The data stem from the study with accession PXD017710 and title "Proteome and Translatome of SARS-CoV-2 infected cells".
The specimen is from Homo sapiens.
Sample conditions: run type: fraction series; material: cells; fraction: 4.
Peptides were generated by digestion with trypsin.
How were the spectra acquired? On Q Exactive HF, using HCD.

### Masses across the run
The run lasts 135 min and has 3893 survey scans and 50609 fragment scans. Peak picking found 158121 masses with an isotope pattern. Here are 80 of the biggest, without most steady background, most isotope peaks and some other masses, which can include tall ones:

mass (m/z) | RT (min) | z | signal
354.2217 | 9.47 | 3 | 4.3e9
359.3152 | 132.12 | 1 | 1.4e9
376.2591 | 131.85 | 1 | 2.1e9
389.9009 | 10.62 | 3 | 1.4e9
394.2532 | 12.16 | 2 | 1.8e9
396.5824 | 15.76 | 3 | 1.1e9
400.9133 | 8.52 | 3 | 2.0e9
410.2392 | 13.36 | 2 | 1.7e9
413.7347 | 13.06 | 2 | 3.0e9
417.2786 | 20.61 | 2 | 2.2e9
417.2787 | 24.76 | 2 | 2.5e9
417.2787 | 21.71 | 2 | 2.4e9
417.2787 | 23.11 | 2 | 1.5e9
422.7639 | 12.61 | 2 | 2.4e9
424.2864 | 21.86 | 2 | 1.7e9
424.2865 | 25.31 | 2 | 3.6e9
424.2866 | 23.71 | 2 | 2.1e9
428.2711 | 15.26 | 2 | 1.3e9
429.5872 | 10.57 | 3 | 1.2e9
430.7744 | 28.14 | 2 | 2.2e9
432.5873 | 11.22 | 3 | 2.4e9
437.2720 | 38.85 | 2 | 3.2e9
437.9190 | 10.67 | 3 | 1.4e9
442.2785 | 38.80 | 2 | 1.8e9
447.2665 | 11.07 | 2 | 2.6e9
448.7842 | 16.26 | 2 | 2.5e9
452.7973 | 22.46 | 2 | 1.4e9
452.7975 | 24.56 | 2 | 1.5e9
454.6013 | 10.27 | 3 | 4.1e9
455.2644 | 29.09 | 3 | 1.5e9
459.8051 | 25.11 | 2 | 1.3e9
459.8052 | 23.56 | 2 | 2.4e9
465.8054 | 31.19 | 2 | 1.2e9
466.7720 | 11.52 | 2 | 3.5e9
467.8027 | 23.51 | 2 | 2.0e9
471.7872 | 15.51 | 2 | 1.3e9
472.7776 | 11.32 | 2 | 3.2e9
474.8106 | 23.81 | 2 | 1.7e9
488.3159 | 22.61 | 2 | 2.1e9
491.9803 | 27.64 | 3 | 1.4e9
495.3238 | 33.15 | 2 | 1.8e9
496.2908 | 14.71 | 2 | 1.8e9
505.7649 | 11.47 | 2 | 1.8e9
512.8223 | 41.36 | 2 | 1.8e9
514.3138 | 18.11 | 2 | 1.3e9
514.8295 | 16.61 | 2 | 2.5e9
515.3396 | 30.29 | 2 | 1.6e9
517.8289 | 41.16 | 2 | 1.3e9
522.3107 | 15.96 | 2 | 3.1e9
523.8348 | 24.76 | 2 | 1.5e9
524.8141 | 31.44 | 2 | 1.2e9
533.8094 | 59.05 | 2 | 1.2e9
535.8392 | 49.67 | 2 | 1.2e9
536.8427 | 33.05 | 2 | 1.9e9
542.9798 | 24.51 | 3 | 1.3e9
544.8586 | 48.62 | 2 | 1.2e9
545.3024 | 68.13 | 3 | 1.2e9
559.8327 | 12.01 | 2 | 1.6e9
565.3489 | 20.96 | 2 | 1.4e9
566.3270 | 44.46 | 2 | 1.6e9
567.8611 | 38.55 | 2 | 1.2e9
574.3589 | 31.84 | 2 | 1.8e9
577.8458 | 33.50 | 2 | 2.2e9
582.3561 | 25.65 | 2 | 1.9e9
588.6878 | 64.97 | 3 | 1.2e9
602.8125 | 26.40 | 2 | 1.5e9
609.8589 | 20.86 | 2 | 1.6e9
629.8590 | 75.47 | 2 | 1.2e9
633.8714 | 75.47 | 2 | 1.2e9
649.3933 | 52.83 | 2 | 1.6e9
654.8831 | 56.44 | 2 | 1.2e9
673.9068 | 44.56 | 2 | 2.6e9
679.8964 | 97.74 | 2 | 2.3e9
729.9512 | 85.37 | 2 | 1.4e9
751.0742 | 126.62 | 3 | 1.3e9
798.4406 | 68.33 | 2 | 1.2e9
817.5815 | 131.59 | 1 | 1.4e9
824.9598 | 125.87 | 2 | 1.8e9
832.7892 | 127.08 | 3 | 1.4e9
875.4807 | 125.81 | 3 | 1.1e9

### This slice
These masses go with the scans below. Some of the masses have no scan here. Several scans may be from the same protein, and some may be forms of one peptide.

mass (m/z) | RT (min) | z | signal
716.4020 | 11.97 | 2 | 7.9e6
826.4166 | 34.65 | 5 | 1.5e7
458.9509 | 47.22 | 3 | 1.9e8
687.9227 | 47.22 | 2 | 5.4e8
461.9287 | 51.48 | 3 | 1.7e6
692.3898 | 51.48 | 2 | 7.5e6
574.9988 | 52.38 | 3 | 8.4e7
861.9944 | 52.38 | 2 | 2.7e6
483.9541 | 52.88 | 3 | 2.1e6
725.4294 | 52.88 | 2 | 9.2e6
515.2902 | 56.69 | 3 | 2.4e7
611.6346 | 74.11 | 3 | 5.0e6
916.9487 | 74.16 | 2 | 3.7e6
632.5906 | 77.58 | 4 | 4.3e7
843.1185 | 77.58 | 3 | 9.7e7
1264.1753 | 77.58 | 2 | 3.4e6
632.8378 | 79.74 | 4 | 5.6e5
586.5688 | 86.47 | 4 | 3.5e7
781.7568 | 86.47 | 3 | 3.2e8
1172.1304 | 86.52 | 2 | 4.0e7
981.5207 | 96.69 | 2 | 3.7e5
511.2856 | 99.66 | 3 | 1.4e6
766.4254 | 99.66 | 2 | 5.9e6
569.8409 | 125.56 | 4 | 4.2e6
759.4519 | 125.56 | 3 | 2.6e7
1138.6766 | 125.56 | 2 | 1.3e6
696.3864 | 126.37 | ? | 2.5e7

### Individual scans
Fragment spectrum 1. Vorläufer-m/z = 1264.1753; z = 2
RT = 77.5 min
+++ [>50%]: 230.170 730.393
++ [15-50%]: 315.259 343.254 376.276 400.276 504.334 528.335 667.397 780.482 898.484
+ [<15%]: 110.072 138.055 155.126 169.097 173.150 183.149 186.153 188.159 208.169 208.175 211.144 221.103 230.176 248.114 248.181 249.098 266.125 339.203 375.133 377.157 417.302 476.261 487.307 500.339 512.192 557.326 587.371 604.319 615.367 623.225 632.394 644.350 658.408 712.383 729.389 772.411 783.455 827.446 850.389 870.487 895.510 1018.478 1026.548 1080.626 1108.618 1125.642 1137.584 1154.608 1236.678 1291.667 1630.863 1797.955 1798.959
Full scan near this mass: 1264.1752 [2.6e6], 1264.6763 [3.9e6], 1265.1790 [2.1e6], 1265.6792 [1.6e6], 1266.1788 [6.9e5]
Proposed peptide: (+229.16)-LGQSDPAPLQHQMDIYQK(+229.16) (almost certain)
Protein: Transketolase (TKT, P29401)
Peak identities: b5 = 730.393; cleaved tag = 230.170; y3 = 667.397; y1 = 376.276; b1 = 343.254; y4 = 780.482; b3 = 528.335; b7 = 898.484; a1 = 315.259; b2 = 400.276; y2 = 504.334; y6 = 1026.548; a7 = 870.487; b4 = 615.367; internal QH = 266.125; a3 = 500.339; imm(H) = 110.072; y8 = 1291.667; a4 = 587.371; y5 = 895.510; internal PLQ = 339.203; internal HQMD = 512.192; y7 = 1154.608; b10 = 1236.678; internal PAPLQH = 644.350; b5-H2O = 712.383; y13 isotope = 1798.959; b6 = 827.446; internal PL = 211.144; b9 = 1108.618; y2-NH3 = 487.307; internal PLQH = 476.261; internal PL-CO = 183.149; a9 = 1080.626; internal QMD = 375.133; y7-NH3 = 1137.584; internal PLQHQ = 604.319; y13 = 1797.955; internal PA = 169.097

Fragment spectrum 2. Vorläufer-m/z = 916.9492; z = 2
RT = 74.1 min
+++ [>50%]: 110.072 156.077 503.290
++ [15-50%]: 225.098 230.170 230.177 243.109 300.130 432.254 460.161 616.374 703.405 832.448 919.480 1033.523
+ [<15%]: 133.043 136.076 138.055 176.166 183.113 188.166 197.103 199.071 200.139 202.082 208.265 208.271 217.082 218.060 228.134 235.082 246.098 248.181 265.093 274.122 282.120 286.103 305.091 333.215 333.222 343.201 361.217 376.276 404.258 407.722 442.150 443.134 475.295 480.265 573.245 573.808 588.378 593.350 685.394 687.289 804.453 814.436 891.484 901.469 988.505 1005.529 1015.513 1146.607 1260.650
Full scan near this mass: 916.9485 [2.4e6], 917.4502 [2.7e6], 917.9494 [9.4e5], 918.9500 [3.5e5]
Proposed peptide: (+229.16)-MAAISESNINLC(+57.02)GSH (almost certain)
Protein: Transketolase (TKT, P29401)
Peak identities: y1 = 156.077; imm(H) = 110.072; b3 = 503.290; b4 = 616.374; b8 = 1033.523; cleaved tag = 230.170; b2 = 432.254; y2 = 243.109; b5 = 703.405; b6 = 832.448; y3 = 300.130; y4 = 460.161; y2-H2O = 225.098; b7 = 919.480; b1 = 361.217; b8-H2O = 1015.513; internal NI = 228.134; b7-H2O = 901.469; b5-H2O = 685.394; b10 = 1260.650; internal NI-CO = 200.139; a8 = 1005.529; b9 = 1146.607; b6-H2O = 814.436; a4 = 588.378; a3 = 475.295; y3-H2O = 282.120; y4-H2O = 442.150; y5 = 573.245; internal C(+57.02)GS = 305.091; internal SN = 202.082; internal SE-H2O = 199.071; a6 = 804.453; imm(C(cam)) = 133.043; a2 = 404.258; y6 = 687.289; internal SE = 217.082; internal C(+57.02)G = 218.060; internal LC(+57.02) = 274.122; a1 = 333.215; internal AAIS = 343.201; a7 = 891.484

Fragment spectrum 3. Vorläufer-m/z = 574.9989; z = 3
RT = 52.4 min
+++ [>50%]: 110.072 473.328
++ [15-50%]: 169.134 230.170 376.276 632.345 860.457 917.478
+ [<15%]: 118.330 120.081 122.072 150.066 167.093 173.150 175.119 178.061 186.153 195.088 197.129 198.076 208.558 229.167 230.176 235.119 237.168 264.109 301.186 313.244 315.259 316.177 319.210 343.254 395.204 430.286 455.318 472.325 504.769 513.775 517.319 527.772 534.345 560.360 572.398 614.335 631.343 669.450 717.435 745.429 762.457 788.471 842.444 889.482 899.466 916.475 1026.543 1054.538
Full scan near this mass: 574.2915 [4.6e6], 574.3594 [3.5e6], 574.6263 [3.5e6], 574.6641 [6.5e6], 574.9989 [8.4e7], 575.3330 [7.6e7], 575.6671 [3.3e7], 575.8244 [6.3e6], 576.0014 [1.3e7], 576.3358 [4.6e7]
Proposed peptide: (+229.16)-ISSDLDGHPVPK(+229.16) (almost certain)
Protein: Transketolase (TKT, P29401)
Peak identities: y2 = 473.328; imm(H) = 110.072; b4 = 632.345; b7 = 917.478; cleaved tag = 230.170; b6 = 860.457; internal PV-CO = 169.134; y1 = 376.276; y4 = 669.450; b1 = 343.254; internal GH-CO = 167.093; a1 = 315.259; b5 = 745.429; b2 = 430.286; internal GH = 195.088; y3 = 572.398; y2(2+) = 237.168; internal PV = 197.129; b3 = 517.319; a8 = 1026.543; b8(2+) = 527.772; b7-H2O = 899.466; b6-H2O = 842.444; y2-H2O = 455.318; internal HP = 235.119; a7 = 889.482; b8 = 1054.538; a5 = 717.435; b4-H2O = 614.335

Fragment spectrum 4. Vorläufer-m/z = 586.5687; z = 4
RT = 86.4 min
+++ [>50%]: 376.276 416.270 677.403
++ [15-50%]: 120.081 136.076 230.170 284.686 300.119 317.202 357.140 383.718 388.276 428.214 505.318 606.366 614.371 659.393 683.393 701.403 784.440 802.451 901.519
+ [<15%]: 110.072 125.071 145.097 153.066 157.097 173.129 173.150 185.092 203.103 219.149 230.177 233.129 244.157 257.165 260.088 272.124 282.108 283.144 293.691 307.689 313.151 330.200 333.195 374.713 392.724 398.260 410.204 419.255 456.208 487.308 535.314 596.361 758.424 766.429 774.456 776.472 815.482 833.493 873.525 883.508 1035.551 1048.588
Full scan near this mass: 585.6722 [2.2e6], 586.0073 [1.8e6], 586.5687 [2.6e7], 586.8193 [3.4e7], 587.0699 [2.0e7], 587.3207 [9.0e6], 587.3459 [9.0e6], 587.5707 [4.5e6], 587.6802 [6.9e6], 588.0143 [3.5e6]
Proposed peptide: (+229.16)-SVPTSTVFYPSDGVATEK(+229.16) (almost certain)
Protein: Transketolase (TKT, P29401)
Peak identities: b2 = 416.270; y1 = 376.276; y4 = 677.403; y3 = 606.366; imm(Y) = 136.076; b6-H2O = 784.440; y2 = 505.318; imm(F) = 120.081; cleaved tag = 230.170; b6 = 802.451; internal PSDG = 357.140; b1 = 317.202; internal PSD = 300.119; b4 = 614.371; y4-H2O = 659.393; b7 = 901.519; a2 = 388.276; b5-H2O = 683.393; b5 = 701.403; internal GV = 157.097; internal PS = 185.092; internal PSD-H2O = 282.108; b8 = 1048.588; y2-H2O = 487.308; y6 = 833.493; a6 = 774.456; b7-H2O = 883.508; b4-H2O = 596.361; internal PSDGV = 456.208; internal SDG = 260.088; b2-H2O = 398.260; y8 = 1035.551; y6-H2O = 815.482; y4-H2O(2+) = 330.200; internal DGV = 272.124; a7 = 873.525; y5 = 776.472; y2-H2O(2+) = 244.157

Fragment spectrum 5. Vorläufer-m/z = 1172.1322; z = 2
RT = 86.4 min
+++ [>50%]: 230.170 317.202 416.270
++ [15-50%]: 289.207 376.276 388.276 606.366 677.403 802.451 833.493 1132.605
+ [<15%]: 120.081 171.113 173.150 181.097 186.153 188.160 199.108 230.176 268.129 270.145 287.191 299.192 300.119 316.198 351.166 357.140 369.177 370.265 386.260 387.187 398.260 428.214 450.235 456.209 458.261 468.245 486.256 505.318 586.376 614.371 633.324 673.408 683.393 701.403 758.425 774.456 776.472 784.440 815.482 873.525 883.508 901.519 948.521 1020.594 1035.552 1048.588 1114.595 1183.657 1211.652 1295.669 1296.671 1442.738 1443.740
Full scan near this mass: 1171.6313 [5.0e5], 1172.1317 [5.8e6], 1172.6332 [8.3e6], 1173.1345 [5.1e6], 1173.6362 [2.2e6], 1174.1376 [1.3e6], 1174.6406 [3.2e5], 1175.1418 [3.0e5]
Same neutral mass as scan 4, in a different charge state and at about the same time. Recurring here: scan 4's b8, y1, y2, y3, y4, y5, y6 and y8.
Proposed peptide: (+229.16)-SVPTSTVFYPSDGVATEK(+229.16) (almost certain)
Protein: Transketolase (TKT, P29401)
Peak identities: b1 = 317.202; cleaved tag = 230.170; b2 = 416.270; a2 = 388.276; y6 = 833.493; y9 = 1132.605; y1 = 376.276; a1 = 289.207; y4 = 677.403; b6 = 802.451; y3 = 606.366; b7 = 901.519; y2 = 505.318; b8 = 1048.588; b6-H2O = 784.440; b5 = 701.403; b2-H2O = 398.260; b4 = 614.371; a6 = 774.456; a7 = 873.525; internal PT = 199.108; b7-H2O = 883.508; y10 isotope = 1296.671; internal PTST = 387.187; y10 = 1295.669; a5 = 673.408; y9-H2O = 1114.595; b9 = 1211.652; y11 isotope = 1443.740; y7 = 948.521; a8 = 1020.594; internal PSD = 300.119; b5-H2O = 683.393; internal PSDG = 357.140; y8 = 1035.552; internal PTSTV = 486.256; y11 = 1442.738; internal VA = 171.113; imm(F) = 120.081; internal PSDGV = 456.209; a4 = 586.376; y5 = 776.472; internal PTSTVF = 633.324; internal PT-H2O = 181.097; a9 = 1183.657; y6-H2O = 815.482

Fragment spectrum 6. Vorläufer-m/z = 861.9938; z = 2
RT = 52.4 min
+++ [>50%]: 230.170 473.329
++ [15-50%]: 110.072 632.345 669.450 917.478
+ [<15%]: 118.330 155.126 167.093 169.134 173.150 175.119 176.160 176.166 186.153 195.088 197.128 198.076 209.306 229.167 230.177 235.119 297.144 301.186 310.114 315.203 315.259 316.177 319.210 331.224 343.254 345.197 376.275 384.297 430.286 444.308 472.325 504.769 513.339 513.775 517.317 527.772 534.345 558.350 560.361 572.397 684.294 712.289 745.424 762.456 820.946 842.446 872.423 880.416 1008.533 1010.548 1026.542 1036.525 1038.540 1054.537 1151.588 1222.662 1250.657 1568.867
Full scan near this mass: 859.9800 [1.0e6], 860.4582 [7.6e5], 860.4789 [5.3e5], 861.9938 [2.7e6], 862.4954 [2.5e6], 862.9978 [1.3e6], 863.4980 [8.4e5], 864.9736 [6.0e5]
The same neutral mass as scan 3, at another charge and at about the same time. Shared peaks include scan 3's b5, b7, b8, b8(2+), y1, y2, y3 and y4.
Proposed peptide: (+229.16)-ISSDLDGHPVPK(+229.16) (almost certain)
Protein: Transketolase (TKT, P29401)
Peak identities: y2 = 473.329; cleaved tag = 230.170; b4 = 632.345; b7 = 917.478; y4 = 669.450; imm(H) = 110.072; a8 = 1026.542; b8 = 1054.537; b1 = 343.254; y1 = 376.275; a1 = 315.259; b2 = 430.286; b5 = 745.424; b8(2+) = 527.772; internal GH-CO = 167.093; internal HP = 235.119; a10 = 1222.662; internal PV-CO = 169.134; b3 = 517.317; b8-H2O = 1036.525; b9 = 1151.588; b6-H2O = 842.446; y3 = 572.397; internal GH = 195.088; b10 = 1250.657; internal PV = 197.128; internal DGH = 310.114

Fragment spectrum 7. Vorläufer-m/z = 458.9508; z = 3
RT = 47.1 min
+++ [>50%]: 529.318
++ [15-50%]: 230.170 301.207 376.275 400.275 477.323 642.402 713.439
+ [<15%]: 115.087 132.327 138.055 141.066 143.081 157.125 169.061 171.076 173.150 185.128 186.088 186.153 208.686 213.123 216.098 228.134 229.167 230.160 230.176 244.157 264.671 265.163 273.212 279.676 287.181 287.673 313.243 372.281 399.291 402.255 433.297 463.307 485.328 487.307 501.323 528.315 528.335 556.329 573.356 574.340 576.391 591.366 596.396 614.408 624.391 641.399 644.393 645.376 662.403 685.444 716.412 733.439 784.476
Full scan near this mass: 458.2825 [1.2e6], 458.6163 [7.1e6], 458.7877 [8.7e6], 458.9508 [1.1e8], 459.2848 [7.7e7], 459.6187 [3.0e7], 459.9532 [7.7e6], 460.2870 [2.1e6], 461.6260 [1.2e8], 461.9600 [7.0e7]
Proposed peptide: (+229.16)-AVELAANTK(+229.16) (almost certain)
Protein: Transketolase (TKT, P29401)
Peak identities: b3 = 529.318; b4 = 642.402; y1 = 376.275; cleaved tag = 230.170; b2 = 400.275; b1 = 301.207; b5 = 713.439; y2 = 477.323; a3 = 501.323; y3 = 591.366; y3-NH3 = 574.340; a4 = 614.408; a2 = 372.281; y4-NH3 = 645.376; y4 = 662.403; a1 = 273.212; y3-H2O = 573.356; y3-NH3(2+) = 287.673; y3-H2O(2+) = 287.181; internal AA = 143.081; y4-H2O = 644.393; a5 = 685.444; internal AA-CO = 115.087; internal AN = 186.088; y5-NH3 = 716.412; y2-H2O(2+) = 230.160; b6 = 784.476; internal NT = 216.098; internal LA = 185.128; b4-H2O = 624.391; y5 = 733.439

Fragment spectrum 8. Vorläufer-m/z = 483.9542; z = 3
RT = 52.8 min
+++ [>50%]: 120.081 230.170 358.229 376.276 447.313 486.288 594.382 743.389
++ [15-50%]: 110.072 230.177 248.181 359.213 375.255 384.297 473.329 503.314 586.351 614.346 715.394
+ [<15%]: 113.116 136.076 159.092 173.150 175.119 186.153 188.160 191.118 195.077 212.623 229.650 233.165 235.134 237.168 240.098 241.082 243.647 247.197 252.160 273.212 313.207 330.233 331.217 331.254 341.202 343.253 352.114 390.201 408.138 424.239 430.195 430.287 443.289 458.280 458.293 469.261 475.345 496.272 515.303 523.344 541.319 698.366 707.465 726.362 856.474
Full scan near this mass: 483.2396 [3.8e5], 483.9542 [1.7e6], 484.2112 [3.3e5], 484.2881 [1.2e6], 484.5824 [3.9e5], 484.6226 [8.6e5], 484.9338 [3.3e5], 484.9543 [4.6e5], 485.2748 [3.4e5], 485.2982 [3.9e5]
Proposed peptide: (+229.16)-QQQELFAK(+229.16) (almost certain)
Protein: Protein Dr1 (DR1, Q01658)
Peak identities: cleaved tag = 230.170; y1 = 376.276; imm(F) = 120.081; y2 = 447.313; b4 = 743.389; b2 = 486.288; y3 = 594.382; b1 = 358.229; b3 = 614.346; a4 = 715.394; a3 = 586.351; a1 = 330.233; y4 = 707.465; b5 = 856.474; y2-NH3 = 430.287; b2-NH3 = 469.261; b4-NH3 = 726.362; a2 = 458.293; internal ELF = 390.201

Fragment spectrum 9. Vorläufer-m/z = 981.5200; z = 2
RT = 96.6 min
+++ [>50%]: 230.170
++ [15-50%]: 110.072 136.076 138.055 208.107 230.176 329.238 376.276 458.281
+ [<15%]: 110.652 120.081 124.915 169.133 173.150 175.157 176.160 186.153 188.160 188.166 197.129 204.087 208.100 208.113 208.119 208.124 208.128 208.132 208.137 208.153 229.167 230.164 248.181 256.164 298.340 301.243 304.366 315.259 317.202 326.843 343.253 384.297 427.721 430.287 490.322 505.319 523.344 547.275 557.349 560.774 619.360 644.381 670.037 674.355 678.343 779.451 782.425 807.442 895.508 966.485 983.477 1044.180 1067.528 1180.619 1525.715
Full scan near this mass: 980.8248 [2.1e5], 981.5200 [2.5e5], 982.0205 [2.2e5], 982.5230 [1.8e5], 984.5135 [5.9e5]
Proposed peptide: (+229.16)-VEVSYMEIYNEK(+229.16) (almost certain)
Protein: Kinesin-like protein KIF13B (KIF13B, Q9NQT8) (or a close relative)
Peak identities: cleaved tag = 230.170; y1 = 376.276; b2 = 458.281; imm(Y) = 136.076; b1 = 329.238; b7 = 1067.528; a1 = 301.243; y4 = 782.425; y2 = 505.319; b4 = 644.381; b3 = 557.349; y3 = 619.360; a2 = 430.287; b5 = 807.442; a5 = 779.451; y5 = 895.508; b8 = 1180.619

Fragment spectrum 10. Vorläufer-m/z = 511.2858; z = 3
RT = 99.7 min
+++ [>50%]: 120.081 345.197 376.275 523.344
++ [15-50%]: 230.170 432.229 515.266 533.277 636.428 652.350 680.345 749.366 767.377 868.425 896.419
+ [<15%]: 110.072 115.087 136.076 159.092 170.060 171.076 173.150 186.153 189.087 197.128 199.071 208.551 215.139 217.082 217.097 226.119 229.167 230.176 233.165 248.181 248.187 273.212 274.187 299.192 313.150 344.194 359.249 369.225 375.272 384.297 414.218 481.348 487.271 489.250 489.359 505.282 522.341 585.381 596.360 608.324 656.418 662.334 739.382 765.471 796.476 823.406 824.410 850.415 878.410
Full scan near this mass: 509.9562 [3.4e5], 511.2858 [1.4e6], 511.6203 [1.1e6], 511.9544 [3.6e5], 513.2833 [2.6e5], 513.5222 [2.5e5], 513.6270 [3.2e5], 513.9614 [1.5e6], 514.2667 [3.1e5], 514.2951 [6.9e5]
Proposed peptide: (+229.16)-N(+0.98)STFSEIFK(+229.16) (almost certain)
Protein: Transketolase (TKT, P29401)
Peak identities: y2 = 523.344; imm(F) = 120.081; y1 = 376.275; b1 = 345.197; cleaved tag = 230.170; b3 = 533.277; b5-H2O = 749.366; b6 = 896.419; a4 = 652.350; b4 = 680.345; b5 = 767.377; a6 = 868.425; b2 = 432.229; y3 = 636.428; b3-H2O = 515.266; prec-H2O(3+) = 505.282; a5 = 739.382; internal SE-H2O = 199.071; internal SE = 217.082; b6-H2O = 878.410; internal ST = 189.087; b2-H2O = 414.218; internal ST-H2O = 171.076; y4 = 765.471; b4-H2O = 662.334; y1-NH3 = 359.249

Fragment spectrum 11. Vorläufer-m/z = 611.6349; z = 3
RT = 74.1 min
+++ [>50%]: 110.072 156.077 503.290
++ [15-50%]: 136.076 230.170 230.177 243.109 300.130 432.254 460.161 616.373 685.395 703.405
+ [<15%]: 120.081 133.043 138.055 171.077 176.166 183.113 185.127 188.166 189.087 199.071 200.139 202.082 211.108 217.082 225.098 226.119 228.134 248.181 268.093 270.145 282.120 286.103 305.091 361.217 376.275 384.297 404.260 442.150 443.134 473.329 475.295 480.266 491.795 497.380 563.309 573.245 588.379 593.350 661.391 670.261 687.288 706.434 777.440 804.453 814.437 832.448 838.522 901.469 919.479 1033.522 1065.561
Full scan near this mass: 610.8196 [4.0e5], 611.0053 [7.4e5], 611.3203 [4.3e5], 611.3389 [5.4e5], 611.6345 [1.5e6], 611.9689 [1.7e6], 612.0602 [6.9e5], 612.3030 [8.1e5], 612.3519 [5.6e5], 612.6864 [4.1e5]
The same neutral mass as scan 2, at another charge and at about the same time. Shared peaks include that scan's b7, b8, y1, y2, y3, y4, y5 and y6.
Proposed peptide: (+229.16)-MAAISESNINLC(+57.02)GSH (almost certain)
Protein: Transketolase (TKT, P29401)
Peak identities: b3 = 503.290; y1 = 156.077; imm(H) = 110.072; b4 = 616.373; b2 = 432.254; cleaved tag = 230.170; b5-H2O = 685.395; y4 = 460.161; b5 = 703.405; y3 = 300.130; y2 = 243.109; internal NI-CO = 200.139; internal SE-H2O = 199.071; a3 = 475.295; internal SE = 217.082; b1 = 361.217; y2-H2O = 225.098; b6 = 832.448; internal NI = 228.134; y6 = 687.288; internal AI = 185.127; y5 = 573.245; internal SN = 202.082; a4 = 588.379; internal SE-CO = 189.087; internal C(+57.02)GS = 305.091; b7-H2O = 901.469; imm(C(cam)) = 133.043; b8 = 1033.522; b7 = 919.479; b6-H2O = 814.437; a2 = 404.260; y4-H2O = 442.150; y3-H2O = 282.120; a6 = 804.453; y6-NH3 = 670.261

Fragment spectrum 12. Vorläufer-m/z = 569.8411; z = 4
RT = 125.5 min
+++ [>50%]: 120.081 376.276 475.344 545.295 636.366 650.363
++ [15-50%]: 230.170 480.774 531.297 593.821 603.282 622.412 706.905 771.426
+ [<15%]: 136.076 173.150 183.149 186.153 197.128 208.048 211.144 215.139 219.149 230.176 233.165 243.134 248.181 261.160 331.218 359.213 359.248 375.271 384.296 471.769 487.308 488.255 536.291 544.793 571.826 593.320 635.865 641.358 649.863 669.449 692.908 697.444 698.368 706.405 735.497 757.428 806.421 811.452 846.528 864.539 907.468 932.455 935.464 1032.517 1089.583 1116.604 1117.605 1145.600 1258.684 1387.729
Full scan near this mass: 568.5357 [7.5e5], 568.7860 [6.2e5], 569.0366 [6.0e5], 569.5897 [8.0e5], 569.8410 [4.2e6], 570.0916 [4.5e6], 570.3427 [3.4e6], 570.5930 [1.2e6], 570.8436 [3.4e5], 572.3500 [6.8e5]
Proposed peptide: (+229.16)-EEDK(+229.16)EPLIELFVK(+229.16) (almost certain)
Protein: Chloride intracellular channel protein 4 (CLIC4, Q9Y696)
Peak identities: b7(2+) = 650.363; y1 = 376.276; b5(2+) = 545.295; y2 = 475.344; imm(F) = 120.081; y3 = 622.412; b9(2+) = 771.426; b6(2+) = 593.821; cleaved tag = 230.170; b8(2+) = 706.905; b3 = 603.282; b4(2+) = 480.774; y4 = 735.497; internal IE-CO = 215.139; internal IE = 243.134; b1 = 359.213; b2 = 488.255; internal LF-CO = 233.165; internal PL-CO = 183.149; y5 = 864.539; b5 = 1089.583; internal PL = 211.144; internal K(+229.16)E = 487.308; b7-H2O(2+) = 641.358; internal K(+229.16)EPL = 697.444; y1-NH3 = 359.248; b5-H2O(2+) = 536.291; internal LF = 261.160; a1 = 331.218; b4-H2O(2+) = 471.769; y5-H2O = 846.528

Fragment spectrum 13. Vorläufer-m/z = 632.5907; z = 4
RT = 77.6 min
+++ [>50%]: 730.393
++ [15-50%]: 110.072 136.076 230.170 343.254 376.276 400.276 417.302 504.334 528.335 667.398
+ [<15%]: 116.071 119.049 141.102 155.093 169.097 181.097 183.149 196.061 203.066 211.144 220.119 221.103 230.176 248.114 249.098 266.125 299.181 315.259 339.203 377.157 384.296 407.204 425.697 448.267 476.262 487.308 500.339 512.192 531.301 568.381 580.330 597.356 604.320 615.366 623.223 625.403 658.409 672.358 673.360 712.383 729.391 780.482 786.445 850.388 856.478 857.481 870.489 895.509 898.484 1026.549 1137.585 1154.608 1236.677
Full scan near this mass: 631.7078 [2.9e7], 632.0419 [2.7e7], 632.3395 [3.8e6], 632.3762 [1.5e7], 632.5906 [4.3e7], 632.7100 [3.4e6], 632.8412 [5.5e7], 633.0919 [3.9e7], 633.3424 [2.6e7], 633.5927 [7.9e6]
Same neutral mass as scan 1, at another charge and at about the same time. Recurring here: scan 1's b10, y1, y2, y3, y4, y5, y6 and y7.
Proposed peptide: (+229.16)-LGQSDPAPLQHQMDIYQK(+229.16) (almost certain)
Protein: Transketolase (TKT, P29401)
Peak identities: b5 = 730.393; y1 = 376.276; imm(Y) = 136.076; cleaved tag = 230.170; y2 = 504.334; b3 = 528.335; y3 = 667.398; imm(H) = 110.072; b2 = 400.276; b1 = 343.254; internal QH = 266.125; b7 = 898.484; y2-NH3 = 487.308; internal PLQ = 339.203; y6 = 1026.549; internal PL-CO = 183.149; b4 = 615.366; internal PA-CO = 141.102; y4 = 780.482; internal HQMD = 512.192; y5 = 895.509; a3 = 500.339; a1 = 315.259; internal PA = 169.097; internal PL = 211.144; y7 = 1154.608; b4-H2O = 597.356; internal PLQHQ = 604.320; a7 = 870.489; internal SD = 203.066; b5-H2O = 712.383; internal PLQH = 476.262; b10 = 1236.677; y7-NH3 = 1137.585

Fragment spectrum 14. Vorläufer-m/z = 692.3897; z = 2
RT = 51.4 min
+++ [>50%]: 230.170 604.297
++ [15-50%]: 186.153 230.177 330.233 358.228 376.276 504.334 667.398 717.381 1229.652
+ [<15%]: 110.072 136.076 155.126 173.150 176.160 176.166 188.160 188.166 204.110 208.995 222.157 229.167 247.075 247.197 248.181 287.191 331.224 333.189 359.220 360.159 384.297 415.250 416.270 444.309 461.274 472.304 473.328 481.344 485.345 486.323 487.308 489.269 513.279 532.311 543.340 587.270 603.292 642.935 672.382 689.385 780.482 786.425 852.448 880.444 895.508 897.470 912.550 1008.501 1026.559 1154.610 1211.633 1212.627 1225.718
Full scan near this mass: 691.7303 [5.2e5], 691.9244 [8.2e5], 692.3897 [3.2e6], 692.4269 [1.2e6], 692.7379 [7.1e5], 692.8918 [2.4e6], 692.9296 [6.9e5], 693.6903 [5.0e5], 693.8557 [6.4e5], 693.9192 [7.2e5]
Against scan 13, this peptide measures about 1143.57 Da lighter. Recurring here: scan 13's y1, y2, y3, y4 and y5.
Proposed peptide: (+229.16)-QMDIYQK(+229.16) (almost certain)
Protein: Transketolase (TKT, P29401)
Peak identities: cleaved tag = 230.170; b3 = 604.297; y1 = 376.276; b1 = 358.228; b4 = 717.381; a1 = 330.233; y3 = 667.398; y2 = 504.334; y4 = 780.482; b2 = 489.269; b5 = 880.444; y5 = 895.508; imm(Y) = 136.076; b6 = 1008.501; a5 = 852.448; y2-NH3 = 487.308; internal MD = 247.075; b3-NH3 = 587.270; a4 = 689.385; a2 = 461.274; internal MDI = 360.159; y2-H2O = 486.323

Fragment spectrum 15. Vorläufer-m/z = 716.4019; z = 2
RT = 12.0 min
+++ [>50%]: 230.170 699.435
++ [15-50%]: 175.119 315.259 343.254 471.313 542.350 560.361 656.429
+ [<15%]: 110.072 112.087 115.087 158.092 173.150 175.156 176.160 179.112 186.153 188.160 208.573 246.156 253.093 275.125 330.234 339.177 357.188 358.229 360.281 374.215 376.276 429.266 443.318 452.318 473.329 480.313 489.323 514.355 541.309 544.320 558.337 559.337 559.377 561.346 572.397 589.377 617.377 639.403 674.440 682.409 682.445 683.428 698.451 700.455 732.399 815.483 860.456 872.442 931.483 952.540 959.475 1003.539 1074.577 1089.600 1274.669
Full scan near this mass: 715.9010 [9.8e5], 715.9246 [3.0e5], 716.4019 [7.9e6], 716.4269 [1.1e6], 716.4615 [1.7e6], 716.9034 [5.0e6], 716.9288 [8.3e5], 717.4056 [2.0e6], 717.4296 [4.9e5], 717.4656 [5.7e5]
Proposed peptide: (+229.16)-QAGGGGGTGSPK(+229.16) (almost certain)
Protein: Laminin subunit beta-3 (LAMB3, Q13751)
Peak identities: cleaved tag = 230.170; y3 = 560.361; y3-H2O = 542.350; y2 = 473.329; y1 = 376.276; b1 = 358.229; a1 = 330.234; y11 = 1074.577; b10 = 959.475; b2 = 429.266; y4 = 617.377; y10 = 1003.539; b9 = 872.442; a10 = 931.483

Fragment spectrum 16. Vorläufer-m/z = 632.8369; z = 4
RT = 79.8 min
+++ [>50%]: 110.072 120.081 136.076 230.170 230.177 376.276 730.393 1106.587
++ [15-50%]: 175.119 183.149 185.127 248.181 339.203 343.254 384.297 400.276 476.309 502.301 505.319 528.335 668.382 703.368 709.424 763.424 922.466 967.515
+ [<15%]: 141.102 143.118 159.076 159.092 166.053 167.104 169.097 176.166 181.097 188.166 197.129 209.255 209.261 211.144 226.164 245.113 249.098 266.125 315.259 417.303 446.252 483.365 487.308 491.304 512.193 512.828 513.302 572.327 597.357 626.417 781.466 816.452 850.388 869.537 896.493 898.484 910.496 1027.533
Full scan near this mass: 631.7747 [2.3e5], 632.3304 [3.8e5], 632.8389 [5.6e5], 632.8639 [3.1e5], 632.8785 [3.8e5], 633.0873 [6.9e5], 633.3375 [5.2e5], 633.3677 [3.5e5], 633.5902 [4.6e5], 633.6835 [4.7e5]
Compared with scan 1, the neutral mass is about 0.98 Da heavier. Recurring here: scan 1's b1, b2, b3, b5, b7 and y1. Shifted by that mass: that scan's y2 to 505.319, y3 to 668.382, y4 to 781.466, y5 to 896.493, y6 to 1027.533.
Proposed peptide: (+229.16)-LGQSDPAPLQHQMDIYQ(+0.98)K(+229.16) (almost certain)
Protein: Transketolase (TKT, P29401)
Peak identities: cleaved tag = 230.170; y1 = 376.276; b5 = 730.393; imm(Y) = 136.076; imm(H) = 110.072; y2 = 505.319; y3 = 668.382; b2 = 400.276; b3 = 528.335; b15-NH3(2+) = 922.466; internal PLQ = 339.203; b1 = 343.254; y6 = 1027.533; y2-H2O = 487.308; y5 = 896.493; b7 = 898.484; y4 = 781.466; a1 = 315.259; internal HQMD = 512.193; b4-H2O = 597.357

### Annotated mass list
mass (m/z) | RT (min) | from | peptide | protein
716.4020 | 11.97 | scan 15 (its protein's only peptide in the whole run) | (+229.16)-QAGGGGGTGSPK(+229.16) | LAMB3 (rests on one peptide)
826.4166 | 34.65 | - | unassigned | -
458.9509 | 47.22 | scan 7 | (+229.16)-AVELAANTK(+229.16) | TKT
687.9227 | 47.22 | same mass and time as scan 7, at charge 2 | (+229.16)-AVELAANTK(+229.16) | TKT
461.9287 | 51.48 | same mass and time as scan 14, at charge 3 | (+229.16)-QMDIYQK(+229.16) | TKT
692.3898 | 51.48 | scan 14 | (+229.16)-QMDIYQK(+229.16) | TKT
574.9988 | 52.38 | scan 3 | (+229.16)-ISSDLDGHPVPK(+229.16) | TKT
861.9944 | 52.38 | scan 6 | (+229.16)-ISSDLDGHPVPK(+229.16) | TKT
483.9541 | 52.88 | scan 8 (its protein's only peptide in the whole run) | (+229.16)-QQQELFAK(+229.16) | DR1 (rests on one peptide)
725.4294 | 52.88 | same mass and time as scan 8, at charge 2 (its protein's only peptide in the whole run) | (+229.16)-QQQELFAK(+229.16) | DR1 (rests on one peptide)
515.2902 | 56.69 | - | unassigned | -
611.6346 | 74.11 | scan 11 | (+229.16)-MAAISESNINLC(+57.02)GSH | TKT
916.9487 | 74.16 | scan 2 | (+229.16)-MAAISESNINLC(+57.02)GSH | TKT
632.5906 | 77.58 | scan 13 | (+229.16)-LGQSDPAPLQHQMDIYQK(+229.16) | TKT
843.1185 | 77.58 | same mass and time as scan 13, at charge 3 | (+229.16)-LGQSDPAPLQHQMDIYQK(+229.16) | TKT
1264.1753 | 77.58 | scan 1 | (+229.16)-LGQSDPAPLQHQMDIYQK(+229.16) | TKT
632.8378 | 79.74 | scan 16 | (+229.16)-LGQSDPAPLQHQMDIYQ(+0.98)K(+229.16) | TKT
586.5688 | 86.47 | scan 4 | (+229.16)-SVPTSTVFYPSDGVATEK(+229.16) | TKT
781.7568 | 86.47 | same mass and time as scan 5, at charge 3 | (+229.16)-SVPTSTVFYPSDGVATEK(+229.16) | TKT
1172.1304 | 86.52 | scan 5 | (+229.16)-SVPTSTVFYPSDGVATEK(+229.16) | TKT
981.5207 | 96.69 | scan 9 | (+229.16)-VEVSYMEIYNEK(+229.16) | KIF13B (or a close relative)
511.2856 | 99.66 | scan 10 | (+229.16)-N(+0.98)STFSEIFK(+229.16) | TKT
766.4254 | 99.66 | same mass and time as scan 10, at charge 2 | (+229.16)-N(+0.98)STFSEIFK(+229.16) | TKT
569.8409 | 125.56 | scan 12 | (+229.16)-EEDK(+229.16)EPLIELFVK(+229.16) | CLIC4
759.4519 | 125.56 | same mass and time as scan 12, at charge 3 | (+229.16)-EEDK(+229.16)EPLIELFVK(+229.16) | CLIC4
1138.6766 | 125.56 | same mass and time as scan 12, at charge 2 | (+229.16)-EEDK(+229.16)EPLIELFVK(+229.16) | CLIC4
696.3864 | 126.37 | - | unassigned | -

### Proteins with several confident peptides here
- Scans 1, 2, 3, 4, 5, 6, 7, 10, 11, 13, 14 and 16: 7 peptides of Transketolase (TKT, P29401). These scans cover residues 103-114, 187-204, 344-352, 402-416 and 439-465 of its 623 residues.